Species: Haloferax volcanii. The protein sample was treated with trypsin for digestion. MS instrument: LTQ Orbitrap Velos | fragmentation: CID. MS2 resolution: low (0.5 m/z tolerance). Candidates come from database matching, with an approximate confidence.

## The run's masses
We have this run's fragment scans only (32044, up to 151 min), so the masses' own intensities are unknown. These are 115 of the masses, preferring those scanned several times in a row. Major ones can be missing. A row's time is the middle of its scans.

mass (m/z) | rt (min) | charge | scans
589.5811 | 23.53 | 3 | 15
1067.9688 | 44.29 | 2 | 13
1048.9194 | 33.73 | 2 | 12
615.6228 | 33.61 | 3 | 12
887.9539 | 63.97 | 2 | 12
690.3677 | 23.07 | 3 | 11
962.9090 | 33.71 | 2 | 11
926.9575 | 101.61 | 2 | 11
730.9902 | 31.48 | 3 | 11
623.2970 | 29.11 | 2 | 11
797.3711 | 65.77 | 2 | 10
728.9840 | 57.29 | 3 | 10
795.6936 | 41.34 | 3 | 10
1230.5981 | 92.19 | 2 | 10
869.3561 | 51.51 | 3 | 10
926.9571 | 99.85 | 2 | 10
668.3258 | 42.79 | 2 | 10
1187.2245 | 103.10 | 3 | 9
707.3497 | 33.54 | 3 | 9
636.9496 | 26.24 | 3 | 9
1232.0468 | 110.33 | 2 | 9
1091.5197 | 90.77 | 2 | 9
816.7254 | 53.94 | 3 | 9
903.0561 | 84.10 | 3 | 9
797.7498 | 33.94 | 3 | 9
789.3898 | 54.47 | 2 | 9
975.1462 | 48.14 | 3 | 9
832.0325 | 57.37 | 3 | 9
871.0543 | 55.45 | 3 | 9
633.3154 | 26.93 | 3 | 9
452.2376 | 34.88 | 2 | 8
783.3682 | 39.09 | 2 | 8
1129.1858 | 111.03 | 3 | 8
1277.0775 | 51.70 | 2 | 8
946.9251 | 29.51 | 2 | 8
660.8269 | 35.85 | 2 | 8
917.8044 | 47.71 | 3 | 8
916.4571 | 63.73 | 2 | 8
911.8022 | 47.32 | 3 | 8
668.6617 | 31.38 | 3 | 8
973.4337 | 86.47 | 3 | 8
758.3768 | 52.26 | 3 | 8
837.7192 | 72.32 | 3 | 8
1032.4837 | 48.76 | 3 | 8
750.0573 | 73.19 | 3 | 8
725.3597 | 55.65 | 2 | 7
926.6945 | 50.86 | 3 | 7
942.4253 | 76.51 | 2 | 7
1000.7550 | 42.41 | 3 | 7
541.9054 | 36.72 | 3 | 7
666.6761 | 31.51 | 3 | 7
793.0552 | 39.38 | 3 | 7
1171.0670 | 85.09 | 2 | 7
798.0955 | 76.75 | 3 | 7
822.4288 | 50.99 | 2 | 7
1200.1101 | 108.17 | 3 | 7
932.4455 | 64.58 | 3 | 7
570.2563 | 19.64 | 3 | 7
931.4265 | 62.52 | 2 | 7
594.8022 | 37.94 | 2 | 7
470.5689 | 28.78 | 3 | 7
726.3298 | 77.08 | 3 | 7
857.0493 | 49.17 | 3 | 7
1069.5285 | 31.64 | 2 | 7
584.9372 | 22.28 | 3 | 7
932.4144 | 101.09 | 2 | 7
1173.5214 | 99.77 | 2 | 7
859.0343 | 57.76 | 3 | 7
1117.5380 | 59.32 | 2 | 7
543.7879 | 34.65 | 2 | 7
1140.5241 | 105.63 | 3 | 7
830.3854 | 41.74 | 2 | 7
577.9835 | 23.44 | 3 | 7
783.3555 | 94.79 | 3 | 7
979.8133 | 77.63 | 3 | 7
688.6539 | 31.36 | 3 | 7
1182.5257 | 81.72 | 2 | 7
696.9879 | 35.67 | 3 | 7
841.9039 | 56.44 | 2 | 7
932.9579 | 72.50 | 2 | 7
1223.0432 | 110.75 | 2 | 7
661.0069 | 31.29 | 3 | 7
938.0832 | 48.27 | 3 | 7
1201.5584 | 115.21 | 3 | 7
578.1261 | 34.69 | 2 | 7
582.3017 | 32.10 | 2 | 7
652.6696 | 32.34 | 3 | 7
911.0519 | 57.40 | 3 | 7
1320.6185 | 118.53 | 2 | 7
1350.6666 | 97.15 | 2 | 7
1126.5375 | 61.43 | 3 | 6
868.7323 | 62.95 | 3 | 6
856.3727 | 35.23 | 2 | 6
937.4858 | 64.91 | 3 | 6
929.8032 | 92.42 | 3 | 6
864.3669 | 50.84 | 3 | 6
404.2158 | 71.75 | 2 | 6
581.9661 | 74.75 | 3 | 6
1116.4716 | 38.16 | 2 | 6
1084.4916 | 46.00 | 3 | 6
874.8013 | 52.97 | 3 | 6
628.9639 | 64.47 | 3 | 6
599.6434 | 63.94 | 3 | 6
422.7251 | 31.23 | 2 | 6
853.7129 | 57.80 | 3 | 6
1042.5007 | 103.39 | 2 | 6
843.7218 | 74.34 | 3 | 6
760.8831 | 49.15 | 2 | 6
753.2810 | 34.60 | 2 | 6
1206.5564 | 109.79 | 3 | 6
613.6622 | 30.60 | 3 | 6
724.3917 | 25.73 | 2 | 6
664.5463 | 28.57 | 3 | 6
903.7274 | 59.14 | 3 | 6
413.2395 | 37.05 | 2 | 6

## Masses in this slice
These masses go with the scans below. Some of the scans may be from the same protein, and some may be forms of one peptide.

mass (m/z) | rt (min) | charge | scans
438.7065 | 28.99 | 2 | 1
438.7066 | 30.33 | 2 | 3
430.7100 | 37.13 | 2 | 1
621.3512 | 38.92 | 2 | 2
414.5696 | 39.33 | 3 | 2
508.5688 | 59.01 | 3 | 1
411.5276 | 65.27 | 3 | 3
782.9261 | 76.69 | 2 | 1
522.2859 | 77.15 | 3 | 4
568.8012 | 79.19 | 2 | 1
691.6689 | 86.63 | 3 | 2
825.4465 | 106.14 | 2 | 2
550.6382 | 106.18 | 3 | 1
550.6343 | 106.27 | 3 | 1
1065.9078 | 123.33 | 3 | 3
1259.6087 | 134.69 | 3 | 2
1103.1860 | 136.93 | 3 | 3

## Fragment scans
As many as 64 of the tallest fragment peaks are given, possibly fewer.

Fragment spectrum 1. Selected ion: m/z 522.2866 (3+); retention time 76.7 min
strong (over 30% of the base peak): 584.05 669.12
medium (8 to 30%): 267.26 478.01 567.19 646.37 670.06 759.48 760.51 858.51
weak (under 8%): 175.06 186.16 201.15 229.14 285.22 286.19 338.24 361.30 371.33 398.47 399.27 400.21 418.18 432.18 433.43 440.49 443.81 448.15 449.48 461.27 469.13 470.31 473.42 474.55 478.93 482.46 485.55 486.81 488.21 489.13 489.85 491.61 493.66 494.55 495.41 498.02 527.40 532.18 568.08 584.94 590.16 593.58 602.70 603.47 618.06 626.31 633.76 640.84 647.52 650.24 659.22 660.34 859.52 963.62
Ions assigned: 669.12 (y14^2), 584.05 (y12^2), 478.01 (y10^2), 567.19 (b12^2), 201.15 (a2), 361.30 (y3), 432.18 (y4), 399.27 (b4), 229.14 (b2), 963.62 (b10), 175.06 (y1), 527.40 (y11^2)
Peptide candidates:
1. DIGLIVGHTGVAAGER - very high, 99%
Protein: Methyltransferase domain-containing protein (JK351_01380, A0A8T5C6P6)

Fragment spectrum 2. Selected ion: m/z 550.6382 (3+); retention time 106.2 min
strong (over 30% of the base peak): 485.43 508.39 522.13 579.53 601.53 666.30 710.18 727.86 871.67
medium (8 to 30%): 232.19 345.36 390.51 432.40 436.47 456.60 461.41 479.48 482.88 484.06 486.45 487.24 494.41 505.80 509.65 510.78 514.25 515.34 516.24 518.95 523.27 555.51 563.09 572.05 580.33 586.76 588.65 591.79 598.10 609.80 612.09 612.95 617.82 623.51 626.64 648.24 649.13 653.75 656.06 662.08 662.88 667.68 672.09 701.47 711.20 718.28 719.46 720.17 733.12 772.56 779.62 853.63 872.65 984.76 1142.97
Ions assigned: 666.30 (y6), 508.39 (y4), 710.18 (b15^2), 871.67 (b10), 579.53 (y5), 719.46 (y15^2), 779.62 (y7), 563.09 (b13-H2O^2), 572.05 (b13^2), 232.19 (y2), 984.76 (b11), 626.64 (y13^2), 772.56 (b9), 598.10 (y12^2), 345.36 (y3), 518.95 (y10^2), 662.08 (y14^2), 390.51 (y7^2), 580.33 (y5 iso1), 436.47 (b10^2), 872.65 (b10 iso1)
Peptide candidates:
1. VLDAGTGTGVLSAYLGR - high, 90%
Protein: Methyltransferase domain-containing protein (JK351_01380, A0A8T5C6P6)

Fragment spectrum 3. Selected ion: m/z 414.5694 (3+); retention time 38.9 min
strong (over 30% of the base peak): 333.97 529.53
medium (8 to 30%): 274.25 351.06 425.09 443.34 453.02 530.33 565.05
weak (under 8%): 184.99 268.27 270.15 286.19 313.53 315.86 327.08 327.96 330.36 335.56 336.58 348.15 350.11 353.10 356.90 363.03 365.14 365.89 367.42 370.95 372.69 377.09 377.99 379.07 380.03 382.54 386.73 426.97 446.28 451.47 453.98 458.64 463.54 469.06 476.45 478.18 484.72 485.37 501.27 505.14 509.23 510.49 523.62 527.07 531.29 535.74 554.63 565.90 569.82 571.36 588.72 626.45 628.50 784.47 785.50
Ions assigned: 529.53 (y9^2), 565.05 (y10^2), 274.25 (y2)
Peptide candidates:
1. LAGVEQRVDVR - very high, 99%
Protein: Methyltransferase domain-containing protein (JK351_01380, A0A8T5C6P6)

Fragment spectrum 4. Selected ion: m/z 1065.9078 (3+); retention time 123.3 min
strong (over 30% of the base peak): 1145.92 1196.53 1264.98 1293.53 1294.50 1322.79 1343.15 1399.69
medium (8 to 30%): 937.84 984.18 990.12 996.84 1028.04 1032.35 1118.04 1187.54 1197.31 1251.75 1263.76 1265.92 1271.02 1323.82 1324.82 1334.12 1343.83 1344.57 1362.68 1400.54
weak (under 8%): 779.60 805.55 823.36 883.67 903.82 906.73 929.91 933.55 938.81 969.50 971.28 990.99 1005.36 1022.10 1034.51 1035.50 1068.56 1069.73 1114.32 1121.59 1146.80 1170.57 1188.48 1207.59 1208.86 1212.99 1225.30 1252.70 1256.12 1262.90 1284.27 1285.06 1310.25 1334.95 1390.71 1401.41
Compared with scan 1, this peptide measures about 1630.86 Da heavier. Moved by the same mass, divided by the ion's charge: that scan's y10^2 to 1293.53 (y27^2 here), y11^2 to 1343.15 (y28^2 here), y12^2 to 1399.69 (y29^2 here).
Ions assigned: 1293.53 (y27^2), 1343.15 (y28^2), 1322.79 (y14), 1196.53 (y25^2), 1264.98 (y26^2), 1145.92 (y24^2), 1399.69 (y29^2), 937.84 (b19^2), 1323.82 (y14 iso1), 1032.35 (y21^2), 990.12 (y31^3), 996.84 (y20^2), 1362.68 (a15), 1251.75 (y13), 1344.57 (b29^2), 1252.70 (y13 iso1), 1390.71 (b15), 805.55 (b8)
Peptide candidates:
1. DIGLIVGHTGVAAGERVLDAGTGTGVLSAYLGR - high, 90%
Protein: Methyltransferase domain-containing protein (JK351_01380, A0A8T5C6P6)

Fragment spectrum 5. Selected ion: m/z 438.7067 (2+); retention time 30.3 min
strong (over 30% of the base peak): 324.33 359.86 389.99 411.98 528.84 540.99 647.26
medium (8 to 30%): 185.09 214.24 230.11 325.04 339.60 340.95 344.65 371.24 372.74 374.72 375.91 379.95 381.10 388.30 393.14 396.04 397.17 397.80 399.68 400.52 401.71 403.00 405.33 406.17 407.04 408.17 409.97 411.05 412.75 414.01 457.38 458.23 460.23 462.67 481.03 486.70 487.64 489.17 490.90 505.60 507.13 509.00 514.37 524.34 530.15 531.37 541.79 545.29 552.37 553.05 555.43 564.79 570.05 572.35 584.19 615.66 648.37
Ions assigned: 324.33 (y5^2), 647.26 (y5), 359.86 (y6^2), 648.37 (y5 iso1), 230.11 (b3)
Peptide candidates:
1. TGAPM(ox)MPR - low, 55%
2. TGAPMM(ox)PR - very low, 35%
The site of the modification is ambiguous.
Protein: Methyltransferase domain-containing protein (JK351_01380, A0A8T5C6P6)

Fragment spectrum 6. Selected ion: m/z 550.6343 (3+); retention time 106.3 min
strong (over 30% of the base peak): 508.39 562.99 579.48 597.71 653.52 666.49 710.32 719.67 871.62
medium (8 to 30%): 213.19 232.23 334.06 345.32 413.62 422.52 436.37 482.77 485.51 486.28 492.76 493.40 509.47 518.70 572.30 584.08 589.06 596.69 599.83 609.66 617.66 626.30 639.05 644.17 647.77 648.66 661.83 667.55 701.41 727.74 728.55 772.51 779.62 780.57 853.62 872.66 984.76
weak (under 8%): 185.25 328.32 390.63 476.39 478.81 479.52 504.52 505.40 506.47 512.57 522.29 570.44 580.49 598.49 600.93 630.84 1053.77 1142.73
The same precursor as scan 2 and at about the same time. Shared peaks include scan 2's y4, y5, y6, y7, y7^2, y12^2, y14^2 and y15^2.
Ions assigned: 508.39 (y4), 666.49 (y6), 579.48 (y5), 871.62 (b10), 710.32 (b15^2), 719.67 (y15^2), 597.71 (y12^2), 653.52 (b14^2), 562.99 (b13-H2O^2), 436.37 (b10^2), 779.62 (y7), 345.32 (y3), 509.47 (y4 iso1), 772.51 (b9), 232.23 (y2), 661.83 (y14^2), 780.57 (y7 iso1), 589.06 (y12-H2O^2), 872.66 (b10 iso1), 334.06 (y6^2), 213.19 (b2), 667.55 (y6 iso1), 984.76 (b11), 390.63 (y7^2), 1053.77 (b12-H2O), 1142.73 (b13), 185.25 (a2), 580.49 (y5 iso1)
Peptide candidates:
1. VLDAGTGTGVLSAYLGR - very high, 99%
Protein: Methyltransferase domain-containing protein (JK351_01380, A0A8T5C6P6)

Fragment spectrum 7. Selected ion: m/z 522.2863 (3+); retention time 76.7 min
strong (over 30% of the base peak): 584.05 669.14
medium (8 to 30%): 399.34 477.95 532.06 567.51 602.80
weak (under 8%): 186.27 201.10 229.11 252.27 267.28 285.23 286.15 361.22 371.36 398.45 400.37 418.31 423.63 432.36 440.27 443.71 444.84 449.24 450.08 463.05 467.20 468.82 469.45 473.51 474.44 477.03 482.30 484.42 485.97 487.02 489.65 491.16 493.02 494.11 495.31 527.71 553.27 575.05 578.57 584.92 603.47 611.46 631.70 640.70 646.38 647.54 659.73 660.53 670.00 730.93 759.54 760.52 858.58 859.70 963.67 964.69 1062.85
The same precursor as scan 1 and at about the same time. The peaks in common include that scan's b10, b12^2, y3, y4, y10^2, y11^2, y12^2 and y14^2.
Ions assigned: 669.14 (y14^2), 584.05 (y12^2), 602.80 (b13^2), 567.51 (b12^2), 477.95 (y10^2), 532.06 (b11^2), 399.34 (b4), 361.22 (y3), 432.36 (y4), 286.15 (b3), 640.70 (y13^2), 611.46 (b6), 229.11 (b2), 527.71 (y11^2), 963.67 (b10), 482.30 (b10^2), 1062.85 (b11), 400.37 (b4 iso1), 964.69 (b10 iso1)
Peptide candidates:
1. DIGLIVGHTGVAAGER - very high, 99%
Protein: Methyltransferase domain-containing protein (JK351_01380, A0A8T5C6P6)

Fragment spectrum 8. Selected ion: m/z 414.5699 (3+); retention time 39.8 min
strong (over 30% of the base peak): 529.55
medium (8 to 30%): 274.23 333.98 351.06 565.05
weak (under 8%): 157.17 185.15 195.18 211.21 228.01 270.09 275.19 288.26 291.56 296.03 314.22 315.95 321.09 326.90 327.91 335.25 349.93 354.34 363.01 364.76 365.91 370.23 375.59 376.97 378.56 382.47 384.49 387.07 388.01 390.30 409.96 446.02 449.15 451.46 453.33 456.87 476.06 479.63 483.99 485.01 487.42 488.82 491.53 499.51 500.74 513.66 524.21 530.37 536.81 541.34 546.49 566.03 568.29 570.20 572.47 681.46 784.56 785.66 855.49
The same precursor as scan 3. Recurring here: scan 3's y2, y9^2 and y10^2.
Ions assigned: 529.55 (y9^2), 565.05 (y10^2), 274.23 (y2), 451.46 (y7^2), 500.74 (y8^2), 485.01 (b9^2)
Peptide candidates:
1. LAGVEQRVDVR - very high, 99%
Protein: Methyltransferase domain-containing protein (JK351_01380, A0A8T5C6P6)

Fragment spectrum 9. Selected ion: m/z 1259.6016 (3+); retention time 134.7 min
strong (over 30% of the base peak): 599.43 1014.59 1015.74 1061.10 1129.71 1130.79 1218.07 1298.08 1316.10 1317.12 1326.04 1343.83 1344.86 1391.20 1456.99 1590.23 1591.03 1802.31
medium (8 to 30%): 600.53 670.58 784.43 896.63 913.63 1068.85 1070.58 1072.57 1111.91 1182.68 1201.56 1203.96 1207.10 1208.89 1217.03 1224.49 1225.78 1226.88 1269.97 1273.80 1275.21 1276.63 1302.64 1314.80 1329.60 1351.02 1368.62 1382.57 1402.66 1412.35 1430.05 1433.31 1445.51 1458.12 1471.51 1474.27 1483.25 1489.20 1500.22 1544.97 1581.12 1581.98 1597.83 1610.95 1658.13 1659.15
Ions assigned: 1343.83 (y12), 1129.71 (y10), 599.43 (y5), 1014.59 (y9), 1130.79 (y10 iso1), 1456.99 (y13), 1344.86 (y12 iso1), 1015.74 (y9 iso1), 1802.31 (b34^2), 913.63 (y8), 670.58 (y6), 784.43 (y7), 1201.56 (b11), 1382.57 (b26^2), 1458.12 (y13 iso1), 1314.80 (b12), 1208.89 (b23-H2O^2), 1226.88 (y34^3), 600.53 (y5 iso1), 1544.97 (b14), 1658.13 (b15), 1225.78 (y11-NH3), 1072.57 (b10), 896.63 (y8-NH3)
Peptide candidates:
1. VDVRTGDITDELDDLADSGFDALTLDTENAPEVVR - high, 90%
Protein: Methyltransferase domain-containing protein (JK351_01380, A0A8T5C6P6)

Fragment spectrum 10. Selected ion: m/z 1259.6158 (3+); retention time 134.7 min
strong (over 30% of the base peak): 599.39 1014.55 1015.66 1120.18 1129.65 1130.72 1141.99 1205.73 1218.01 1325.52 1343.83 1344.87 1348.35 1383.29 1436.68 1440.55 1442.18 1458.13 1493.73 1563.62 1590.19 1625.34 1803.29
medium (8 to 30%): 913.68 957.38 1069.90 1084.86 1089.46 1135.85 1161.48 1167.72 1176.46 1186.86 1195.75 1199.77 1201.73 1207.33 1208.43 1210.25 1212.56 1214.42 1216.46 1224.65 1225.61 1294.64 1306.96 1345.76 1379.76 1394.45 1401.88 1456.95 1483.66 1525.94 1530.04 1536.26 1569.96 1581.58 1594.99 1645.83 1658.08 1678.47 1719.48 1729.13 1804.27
The same precursor as scan 9 and at about the same time. The peaks in common include scan 9's b11, y5, y9, y10, y12 and y13.
Ions assigned: 1129.65 (y10), 1343.83 (y12), 1014.55 (y9), 1344.87 (y12 iso1), 1590.19 (b30^2), 599.39 (y5), 1130.72 (y10 iso1), 1218.01 (b23^2), 913.68 (y8 or b17-H2O^2), 1161.48 (b22^2), 1401.88 (y26-H2O^2 or a13), 1201.73 (b11), 1594.99 (y30-H2O^2), 1456.95 (y13), 1225.61 (y11-NH3), 1224.65 (y11-H2O)
Peptide candidates:
1. VDVRTGDITDELDDLADSGFDALTLDTENAPEVVR - high, 90%
Protein: Methyltransferase domain-containing protein (JK351_01380, A0A8T5C6P6)

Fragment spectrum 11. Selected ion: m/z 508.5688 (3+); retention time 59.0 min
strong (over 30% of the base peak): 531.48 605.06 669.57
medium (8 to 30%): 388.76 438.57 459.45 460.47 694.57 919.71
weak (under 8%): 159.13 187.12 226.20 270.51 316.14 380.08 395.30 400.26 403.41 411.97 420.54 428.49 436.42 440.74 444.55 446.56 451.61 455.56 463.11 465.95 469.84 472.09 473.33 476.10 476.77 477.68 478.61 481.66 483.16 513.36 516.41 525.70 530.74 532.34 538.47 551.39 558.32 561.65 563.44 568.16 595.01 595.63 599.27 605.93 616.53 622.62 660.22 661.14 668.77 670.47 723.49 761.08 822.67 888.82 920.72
Ions assigned: 669.57 (y11^2), 605.06 (y10^2), 531.48 (y9^2), 438.57 (y7^2), 388.76 (y6^2), 463.11 (b4), 187.12 (b2)
Peptide candidates:
1. DAEFADVARENMR - high, 90%
Protein: Methyltransferase domain-containing protein (JK351_01380, A0A8T5C6P6)

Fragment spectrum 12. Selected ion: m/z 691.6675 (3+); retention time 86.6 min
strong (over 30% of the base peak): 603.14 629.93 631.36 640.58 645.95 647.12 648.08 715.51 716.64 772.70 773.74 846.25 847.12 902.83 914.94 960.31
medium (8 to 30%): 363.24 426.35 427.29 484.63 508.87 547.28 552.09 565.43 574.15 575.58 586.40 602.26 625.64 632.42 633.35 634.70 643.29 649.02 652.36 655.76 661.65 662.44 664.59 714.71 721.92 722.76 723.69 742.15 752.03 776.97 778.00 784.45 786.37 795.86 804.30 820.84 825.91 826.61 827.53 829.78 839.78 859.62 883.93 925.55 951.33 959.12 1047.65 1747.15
Ions assigned: 846.25 (y14^2), 960.31 (y16^2), 772.70 (y13^2), 631.36 (y5), 647.12 (y11^2), 715.51 (y12^2), 902.83 (y15^2), 640.58 (y16^3), 602.26 (y15^3), 508.87 (y9^2), 632.42 (y5 iso1), 721.92 (b13^2)
Peptide candidates:
1. GPDLFNHFERTGAPMMPR - high, 90%
Protein: Methyltransferase domain-containing protein (JK351_01380, A0A8T5C6P6)

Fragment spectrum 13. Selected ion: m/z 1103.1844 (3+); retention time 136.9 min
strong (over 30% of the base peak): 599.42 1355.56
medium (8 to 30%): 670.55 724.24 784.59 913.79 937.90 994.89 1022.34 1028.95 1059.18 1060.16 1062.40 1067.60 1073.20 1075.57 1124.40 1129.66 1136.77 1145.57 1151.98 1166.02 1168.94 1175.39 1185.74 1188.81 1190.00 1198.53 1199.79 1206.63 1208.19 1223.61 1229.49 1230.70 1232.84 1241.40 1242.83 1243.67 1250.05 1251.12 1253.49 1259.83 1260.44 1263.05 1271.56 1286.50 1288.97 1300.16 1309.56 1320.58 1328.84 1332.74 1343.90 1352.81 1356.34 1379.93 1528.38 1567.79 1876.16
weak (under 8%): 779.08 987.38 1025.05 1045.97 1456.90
Relative to scan 9, this peptide measures about 469.25 Da lighter. Recurring here: that scan's y5, y6, y7, y8, y10, y12 and y13. Moved by the same mass: scan 9's b14 to 1075.57 (b10 here), b15 to 1188.81 (b11 here).
Ions assigned: 1355.56 (b26^2), 599.42 (y5), 1288.97 (y24^2), 1188.81 (b11), 1259.83 (b12), 1075.57 (b10), 1190.00 (b11 iso1), 1129.66 (y10), 670.55 (y6), 1343.90 (y12), 1242.83 (y11), 1198.53 (b23^2), 1263.05 (b24^2), 913.79 (y8), 784.59 (y7), 1456.90 (y13)
Peptide candidates:
1. TGDITDELDDLADSGFDALTLDTENAPEVVR - high, 90%
Protein: Methyltransferase domain-containing protein (JK351_01380, A0A8T5C6P6)

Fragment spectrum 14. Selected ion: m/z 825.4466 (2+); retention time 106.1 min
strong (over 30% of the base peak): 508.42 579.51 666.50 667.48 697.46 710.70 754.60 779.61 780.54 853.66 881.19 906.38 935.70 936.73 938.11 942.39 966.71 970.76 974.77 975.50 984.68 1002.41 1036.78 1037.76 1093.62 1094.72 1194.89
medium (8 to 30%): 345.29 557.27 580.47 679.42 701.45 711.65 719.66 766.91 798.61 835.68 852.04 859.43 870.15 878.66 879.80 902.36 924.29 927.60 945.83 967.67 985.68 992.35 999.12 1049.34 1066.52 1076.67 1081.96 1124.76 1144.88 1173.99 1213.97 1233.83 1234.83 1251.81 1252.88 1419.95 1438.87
Same neutral mass as scan 6, at another charge and at about the same time. The peaks in common include scan 6's b11, y3, y4, y5, y6, y7 and y15^2.
Ions assigned: 935.70 (y9), 1093.62 (y11), 666.50 (y6), 779.61 (y7), 1094.72 (y11 iso1), 936.73 (y9 iso1), 1036.78 (y10), 579.51 (y5), 780.54 (y7 iso1), 508.42 (y4), 966.71 (b11-H2O), 667.48 (y6 iso1), 984.68 (b11), 1194.89 (y12), 697.46 (b8-H2O), 1037.76 (y10 iso1), 1124.76 (b13-H2O), 1251.81 (y13), 1234.83 (y13-NH3), 967.67 (b11-H2O iso1), 1252.88 (y13 iso1), 878.66 (y8), 580.47 (y5 iso1), 719.66 (y15^2), 1419.95 (y15-H2O), 1233.83 (y13-H2O), 345.29 (y3), 985.68 (b11 iso1)
Peptide candidates:
1. VLDAGTGTGVLSAYLGR - very high, 99%
Protein: Methyltransferase domain-containing protein (JK351_01380, A0A8T5C6P6)

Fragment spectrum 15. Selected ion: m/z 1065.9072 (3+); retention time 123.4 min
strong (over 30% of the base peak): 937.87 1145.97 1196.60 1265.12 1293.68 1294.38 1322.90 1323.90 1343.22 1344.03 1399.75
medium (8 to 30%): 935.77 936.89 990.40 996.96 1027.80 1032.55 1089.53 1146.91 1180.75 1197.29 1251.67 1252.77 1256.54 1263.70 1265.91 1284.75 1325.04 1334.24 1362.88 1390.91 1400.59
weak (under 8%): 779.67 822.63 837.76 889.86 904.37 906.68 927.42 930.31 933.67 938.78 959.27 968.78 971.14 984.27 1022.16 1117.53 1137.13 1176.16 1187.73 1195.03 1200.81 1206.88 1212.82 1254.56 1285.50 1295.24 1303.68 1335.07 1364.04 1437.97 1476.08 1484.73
The same precursor as scan 4 and at about the same time. The peaks in common include that scan's b19^2, y13, y14, y20^2, y24^2, y25^2, y26^2 and y29^2.
Ions assigned: 1322.90 (y14), 1145.97 (y24^2), 1196.60 (y25^2), 1265.12 (y26^2), 1323.90 (y14 iso1), 1399.75 (y29^2), 937.87 (b19^2), 935.77 (y9), 996.96 (y20^2), 1027.80 (y32^3), 1390.91 (b15), 1251.67 (y13), 936.89 (y9 iso1), 1362.88 (a15), 1252.77 (y13 iso1), 1117.53 (y23^2), 1437.97 (y15), 1484.73 (y31^2), 906.68 (b9), 779.67 (y7)
Peptide candidates:
1. DIGLIVGHTGVAAGERVLDAGTGTGVLSAYLGR - high, 90%
Protein: Methyltransferase domain-containing protein (JK351_01380, A0A8T5C6P6)

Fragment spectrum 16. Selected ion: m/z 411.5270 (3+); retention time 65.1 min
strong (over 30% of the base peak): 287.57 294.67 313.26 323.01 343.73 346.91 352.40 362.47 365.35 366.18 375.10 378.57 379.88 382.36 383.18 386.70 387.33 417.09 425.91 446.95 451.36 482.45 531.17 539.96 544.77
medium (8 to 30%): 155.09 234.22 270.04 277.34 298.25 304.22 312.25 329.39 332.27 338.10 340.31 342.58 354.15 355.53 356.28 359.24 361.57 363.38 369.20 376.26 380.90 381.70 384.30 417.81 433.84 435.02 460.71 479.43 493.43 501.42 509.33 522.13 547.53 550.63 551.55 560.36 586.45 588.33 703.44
Against scan 12, this peptide measures about 840.42 Da lighter. Moved by the same mass, divided by the ion's charge: scan 12's y13^2 to 352.40 (y5^2 here), y14^2 to 425.91 (y6^2 here), y15^2 to 482.45 (y7^2 here), y16^2 to 539.96 (y8^2 here).
Ions assigned: 539.96 (y8^2), 352.40 (y5^2), 425.91 (y6^2), 451.36 (y3), 323.01 (b6^2), 383.18 (b4), 482.45 (y7^2), 270.04 (b3), 304.22 (y2), 703.44 (y5), 588.33 (y4 or y9^2), 155.09 (b2)
Peptide candidates:
1. GPDLFN(deam)HFER - very high, 98%
Protein: Methyltransferase domain-containing protein (JK351_01380, A0A8T5C6P6)

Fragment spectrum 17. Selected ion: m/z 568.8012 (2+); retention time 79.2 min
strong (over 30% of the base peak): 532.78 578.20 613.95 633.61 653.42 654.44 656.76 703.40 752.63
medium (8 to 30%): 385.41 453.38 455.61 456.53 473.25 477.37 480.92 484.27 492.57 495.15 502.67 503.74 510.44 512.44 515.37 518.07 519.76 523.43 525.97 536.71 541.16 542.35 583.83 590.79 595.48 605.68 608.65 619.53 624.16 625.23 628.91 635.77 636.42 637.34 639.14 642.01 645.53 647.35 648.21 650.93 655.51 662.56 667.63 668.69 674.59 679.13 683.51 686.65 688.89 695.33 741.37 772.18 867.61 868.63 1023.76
Ions assigned: 653.42 (y5), 752.63 (y6), 654.44 (y5 iso1), 1023.76 (y9), 867.61 (y7), 385.41 (b4), 686.65 (b7)
Peptide candidates:
1. LGVDVTTFER - low, 50%
Protein: Methyltransferase domain-containing protein (JK351_01380, A0A8T5C6P6), if the peptide is right

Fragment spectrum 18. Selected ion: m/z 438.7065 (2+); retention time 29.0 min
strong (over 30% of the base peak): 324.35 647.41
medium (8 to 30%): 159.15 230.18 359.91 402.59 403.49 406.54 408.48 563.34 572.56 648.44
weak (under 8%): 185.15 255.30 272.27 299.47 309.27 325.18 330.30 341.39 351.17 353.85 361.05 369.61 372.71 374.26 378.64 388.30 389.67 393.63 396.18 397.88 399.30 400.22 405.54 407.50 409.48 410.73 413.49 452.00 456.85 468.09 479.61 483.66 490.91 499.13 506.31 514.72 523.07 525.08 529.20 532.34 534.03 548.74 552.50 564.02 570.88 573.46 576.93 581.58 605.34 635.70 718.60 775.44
Ions assigned: 324.35 (y5^2), 647.41 (y5), 648.44 (y5 iso1), 359.91 (y6^2), 159.15 (b2), 230.18 (b3), 403.49 (y3), 272.27 (y2), 775.44 (y7), 605.34 (b6), 309.27 (b4-H2O)
Peptide candidates:
1. TGAPM(ox)MPR - moderate, 80%
2. TGAPMM(ox)PR - very low, 15%
The site of the modification is ambiguous.
Protein: Methyltransferase domain-containing protein (JK351_01380, A0A8T5C6P6)

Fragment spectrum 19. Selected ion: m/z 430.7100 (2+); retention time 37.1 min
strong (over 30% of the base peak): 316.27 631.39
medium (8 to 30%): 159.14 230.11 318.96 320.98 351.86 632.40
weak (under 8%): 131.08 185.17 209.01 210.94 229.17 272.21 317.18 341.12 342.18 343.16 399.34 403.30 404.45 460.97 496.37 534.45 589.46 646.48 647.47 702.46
Ions assigned: 316.27 (y5^2), 631.39 (y5), 351.86 (y6^2), 230.11 (b3), 632.40 (y5 iso1), 159.14 (b2), 403.30 (y3), 272.21 (y2), 534.45 (y4), 702.46 (y6), 589.46 (b6), 404.45 (y3 iso1)
Peptide candidates:
1. TGAPMMPR - very high, 99%
Protein: Methyltransferase domain-containing protein (JK351_01380, A0A8T5C6P6)

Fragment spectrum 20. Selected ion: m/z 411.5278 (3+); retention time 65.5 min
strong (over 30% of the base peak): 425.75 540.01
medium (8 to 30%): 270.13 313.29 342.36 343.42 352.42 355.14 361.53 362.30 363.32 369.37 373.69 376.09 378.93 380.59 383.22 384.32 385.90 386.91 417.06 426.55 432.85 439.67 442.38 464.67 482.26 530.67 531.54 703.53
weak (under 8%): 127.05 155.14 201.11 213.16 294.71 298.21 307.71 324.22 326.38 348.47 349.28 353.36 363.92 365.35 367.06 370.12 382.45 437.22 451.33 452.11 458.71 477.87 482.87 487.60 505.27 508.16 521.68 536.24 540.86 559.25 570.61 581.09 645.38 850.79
The same precursor as scan 16 and at about the same time. Shared peaks include that scan's b3, b4, y3, y5, y5^2, y6^2, y7^2 and y8^2.
Ions assigned: 540.01 (y8^2), 425.75 (y6^2), 482.26 (y7^2), 270.13 (b3), 383.22 (b4), 703.53 (y5), 352.42 (y5^2), 343.42 (y5-H2O^2), 451.33 (y3), 365.35 (b4-H2O), 155.14 (b2), 645.38 (b6)
Peptide candidates:
1. GPDLFN(deam)HFER - very high, 98%
Protein: Methyltransferase domain-containing protein (JK351_01380, A0A8T5C6P6)

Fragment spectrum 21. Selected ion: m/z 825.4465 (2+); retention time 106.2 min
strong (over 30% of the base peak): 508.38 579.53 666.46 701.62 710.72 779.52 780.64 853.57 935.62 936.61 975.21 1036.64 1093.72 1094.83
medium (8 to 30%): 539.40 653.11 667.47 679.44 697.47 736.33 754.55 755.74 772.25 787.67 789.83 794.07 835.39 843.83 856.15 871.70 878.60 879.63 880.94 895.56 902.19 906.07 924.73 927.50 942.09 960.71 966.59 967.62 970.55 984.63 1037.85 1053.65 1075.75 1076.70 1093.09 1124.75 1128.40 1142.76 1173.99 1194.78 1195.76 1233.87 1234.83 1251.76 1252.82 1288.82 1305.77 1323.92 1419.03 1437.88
Same precursor as scan 14 and at about the same time. The peaks in common include that scan's y6, y7, y8, y9, y10, y11, y12 and y13.
Ions assigned: 666.46 (y6), 935.62 (y9), 779.52 (y7), 1093.72 (y11), 508.38 (y4), 1036.64 (y10), 780.64 (y7 iso1), 579.53 (y5), 853.57 (b10-H2O), 1094.83 (y11 iso1), 936.61 (y9 iso1), 1251.76 (y13), 667.47 (y6 iso1), 878.60 (y8), 697.47 (b8-H2O), 966.59 (b11-H2O), 1194.78 (y12), 1142.76 (b13), 754.55 (b9-H2O), 984.63 (b11), 879.63 (y8 iso1), 1124.75 (b13-H2O), 1252.82 (y13 iso1), 1305.77 (b14), 539.40 (b6-H2O), 1053.65 (b12-H2O), 1437.88 (y15)
Peptide candidates:
1. VLDAGTGTGVLSAYLGR - very high, 99%
Protein: Methyltransferase domain-containing protein (JK351_01380, A0A8T5C6P6)

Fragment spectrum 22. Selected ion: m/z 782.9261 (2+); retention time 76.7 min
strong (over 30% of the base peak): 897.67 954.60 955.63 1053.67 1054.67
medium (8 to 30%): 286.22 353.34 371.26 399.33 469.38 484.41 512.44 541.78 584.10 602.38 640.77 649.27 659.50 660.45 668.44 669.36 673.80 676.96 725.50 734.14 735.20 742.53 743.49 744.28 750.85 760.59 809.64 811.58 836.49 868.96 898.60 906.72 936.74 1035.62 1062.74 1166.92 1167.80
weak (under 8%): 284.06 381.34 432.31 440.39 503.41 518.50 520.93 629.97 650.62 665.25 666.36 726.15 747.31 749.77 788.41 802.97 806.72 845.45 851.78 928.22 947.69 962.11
The same neutral mass as scan 1, in a different charge state and at about the same time. Shared peaks include that scan's b4, y4 and y12^2.
Ions assigned: 954.60 (y10), 1053.67 (y11), 955.63 (y10 iso1), 1054.67 (y11 iso1), 897.67 (y9), 286.22 (b3), 399.33 (b4), 659.50 (y7), 760.59 (y8), 512.44 (b5), 668.44 (b7), 725.50 (y15^2), 906.72 (b9), 371.26 (a4), 742.53 (y8-H2O), 1062.74 (b11), 640.77 (y13^2), 898.60 (y9 iso1), 484.41 (a5), 584.10 (y12^2), 602.38 (y6), 1035.62 (y11-H2O), 518.50 (y11-H2O^2), 503.41 (y5), 432.31 (y4), 650.62 (b7-H2O), 381.34 (b4-H2O), 440.39 (y9-H2O^2)
Peptide candidates:
1. DIGLIVGHTGVAAGER - very high, 99%
Protein: Methyltransferase domain-containing protein (JK351_01380, A0A8T5C6P6)

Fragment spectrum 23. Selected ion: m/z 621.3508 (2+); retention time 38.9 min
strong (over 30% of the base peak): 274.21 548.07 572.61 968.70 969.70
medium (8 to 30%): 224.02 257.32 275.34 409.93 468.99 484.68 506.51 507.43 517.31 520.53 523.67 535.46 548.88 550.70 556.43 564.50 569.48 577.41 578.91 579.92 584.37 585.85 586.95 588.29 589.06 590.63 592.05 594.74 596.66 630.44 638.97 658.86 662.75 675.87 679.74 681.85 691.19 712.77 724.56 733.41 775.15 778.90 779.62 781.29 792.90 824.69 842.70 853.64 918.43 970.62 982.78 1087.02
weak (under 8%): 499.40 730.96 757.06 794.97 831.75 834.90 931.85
Ions assigned: 968.70 (b9), 274.21 (y2), 969.70 (b9 iso1), 853.64 (b8), 224.02 (b3-H2O)
Peptide candidates:
1. LAGVEQRVDVR - moderate, 80%
Protein: Methyltransferase domain-containing protein (JK351_01380, A0A8T5C6P6), if the peptide is right

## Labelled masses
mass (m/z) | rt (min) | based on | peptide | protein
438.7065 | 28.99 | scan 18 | TGAPM(ox)MPR (site uncertain) | Methyltransferase domain-containing protein (A0A8T5C6P6)
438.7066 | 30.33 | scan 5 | TGAPM(ox)MPR (site uncertain) | Methyltransferase domain-containing protein (A0A8T5C6P6)
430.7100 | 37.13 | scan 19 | TGAPMMPR | Methyltransferase domain-containing protein (A0A8T5C6P6)
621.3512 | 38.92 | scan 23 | LAGVEQRVDVR (uncertain) | Methyltransferase domain-containing protein (A0A8T5C6P6), if the peptide is right
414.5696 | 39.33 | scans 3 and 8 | LAGVEQRVDVR | Methyltransferase domain-containing protein (A0A8T5C6P6)
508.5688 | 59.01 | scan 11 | DAEFADVARENMR | Methyltransferase domain-containing protein (A0A8T5C6P6)
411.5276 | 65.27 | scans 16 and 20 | GPDLFN(deam)HFER | Methyltransferase domain-containing protein (A0A8T5C6P6)
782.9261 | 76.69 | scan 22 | DIGLIVGHTGVAAGER | Methyltransferase domain-containing protein (A0A8T5C6P6)
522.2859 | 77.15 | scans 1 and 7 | DIGLIVGHTGVAAGER | Methyltransferase domain-containing protein (A0A8T5C6P6)
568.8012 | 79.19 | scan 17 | LGVDVTTFER (uncertain) | Methyltransferase domain-containing protein (A0A8T5C6P6), if the peptide is right
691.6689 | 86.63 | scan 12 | GPDLFNHFERTGAPMMPR | Methyltransferase domain-containing protein (A0A8T5C6P6)
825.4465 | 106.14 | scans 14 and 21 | VLDAGTGTGVLSAYLGR | Methyltransferase domain-containing protein (A0A8T5C6P6)
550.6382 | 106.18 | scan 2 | VLDAGTGTGVLSAYLGR | Methyltransferase domain-containing protein (A0A8T5C6P6)
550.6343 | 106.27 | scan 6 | VLDAGTGTGVLSAYLGR | Methyltransferase domain-containing protein (A0A8T5C6P6)
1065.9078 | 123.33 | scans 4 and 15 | DIGLIVGHTGVAAGERVLDAGTGTGVLSAYLGR | Methyltransferase domain-containing protein (A0A8T5C6P6)
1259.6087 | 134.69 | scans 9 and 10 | VDVRTGDITDELDDLADSGFDALTLDTENAPEVVR | Methyltransferase domain-containing protein (A0A8T5C6P6)
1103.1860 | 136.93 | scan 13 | TGDITDELDDLADSGFDALTLDTENAPEVVR | Methyltransferase domain-containing protein (A0A8T5C6P6)

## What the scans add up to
- Scans 1, 2, 3, 4, 5, 6, 7, 8, 9, 10, 11, 12, 13, 14, 15, 16, 18, 19, 20, 21 and 22: 10 peptides of Methyltransferase domain-containing protein (JK351_01380, A0A8T5C6P6). These scans cover residues 53-103 and 114-168 of its 241 residues. Scans 17 and 23 may belong here too.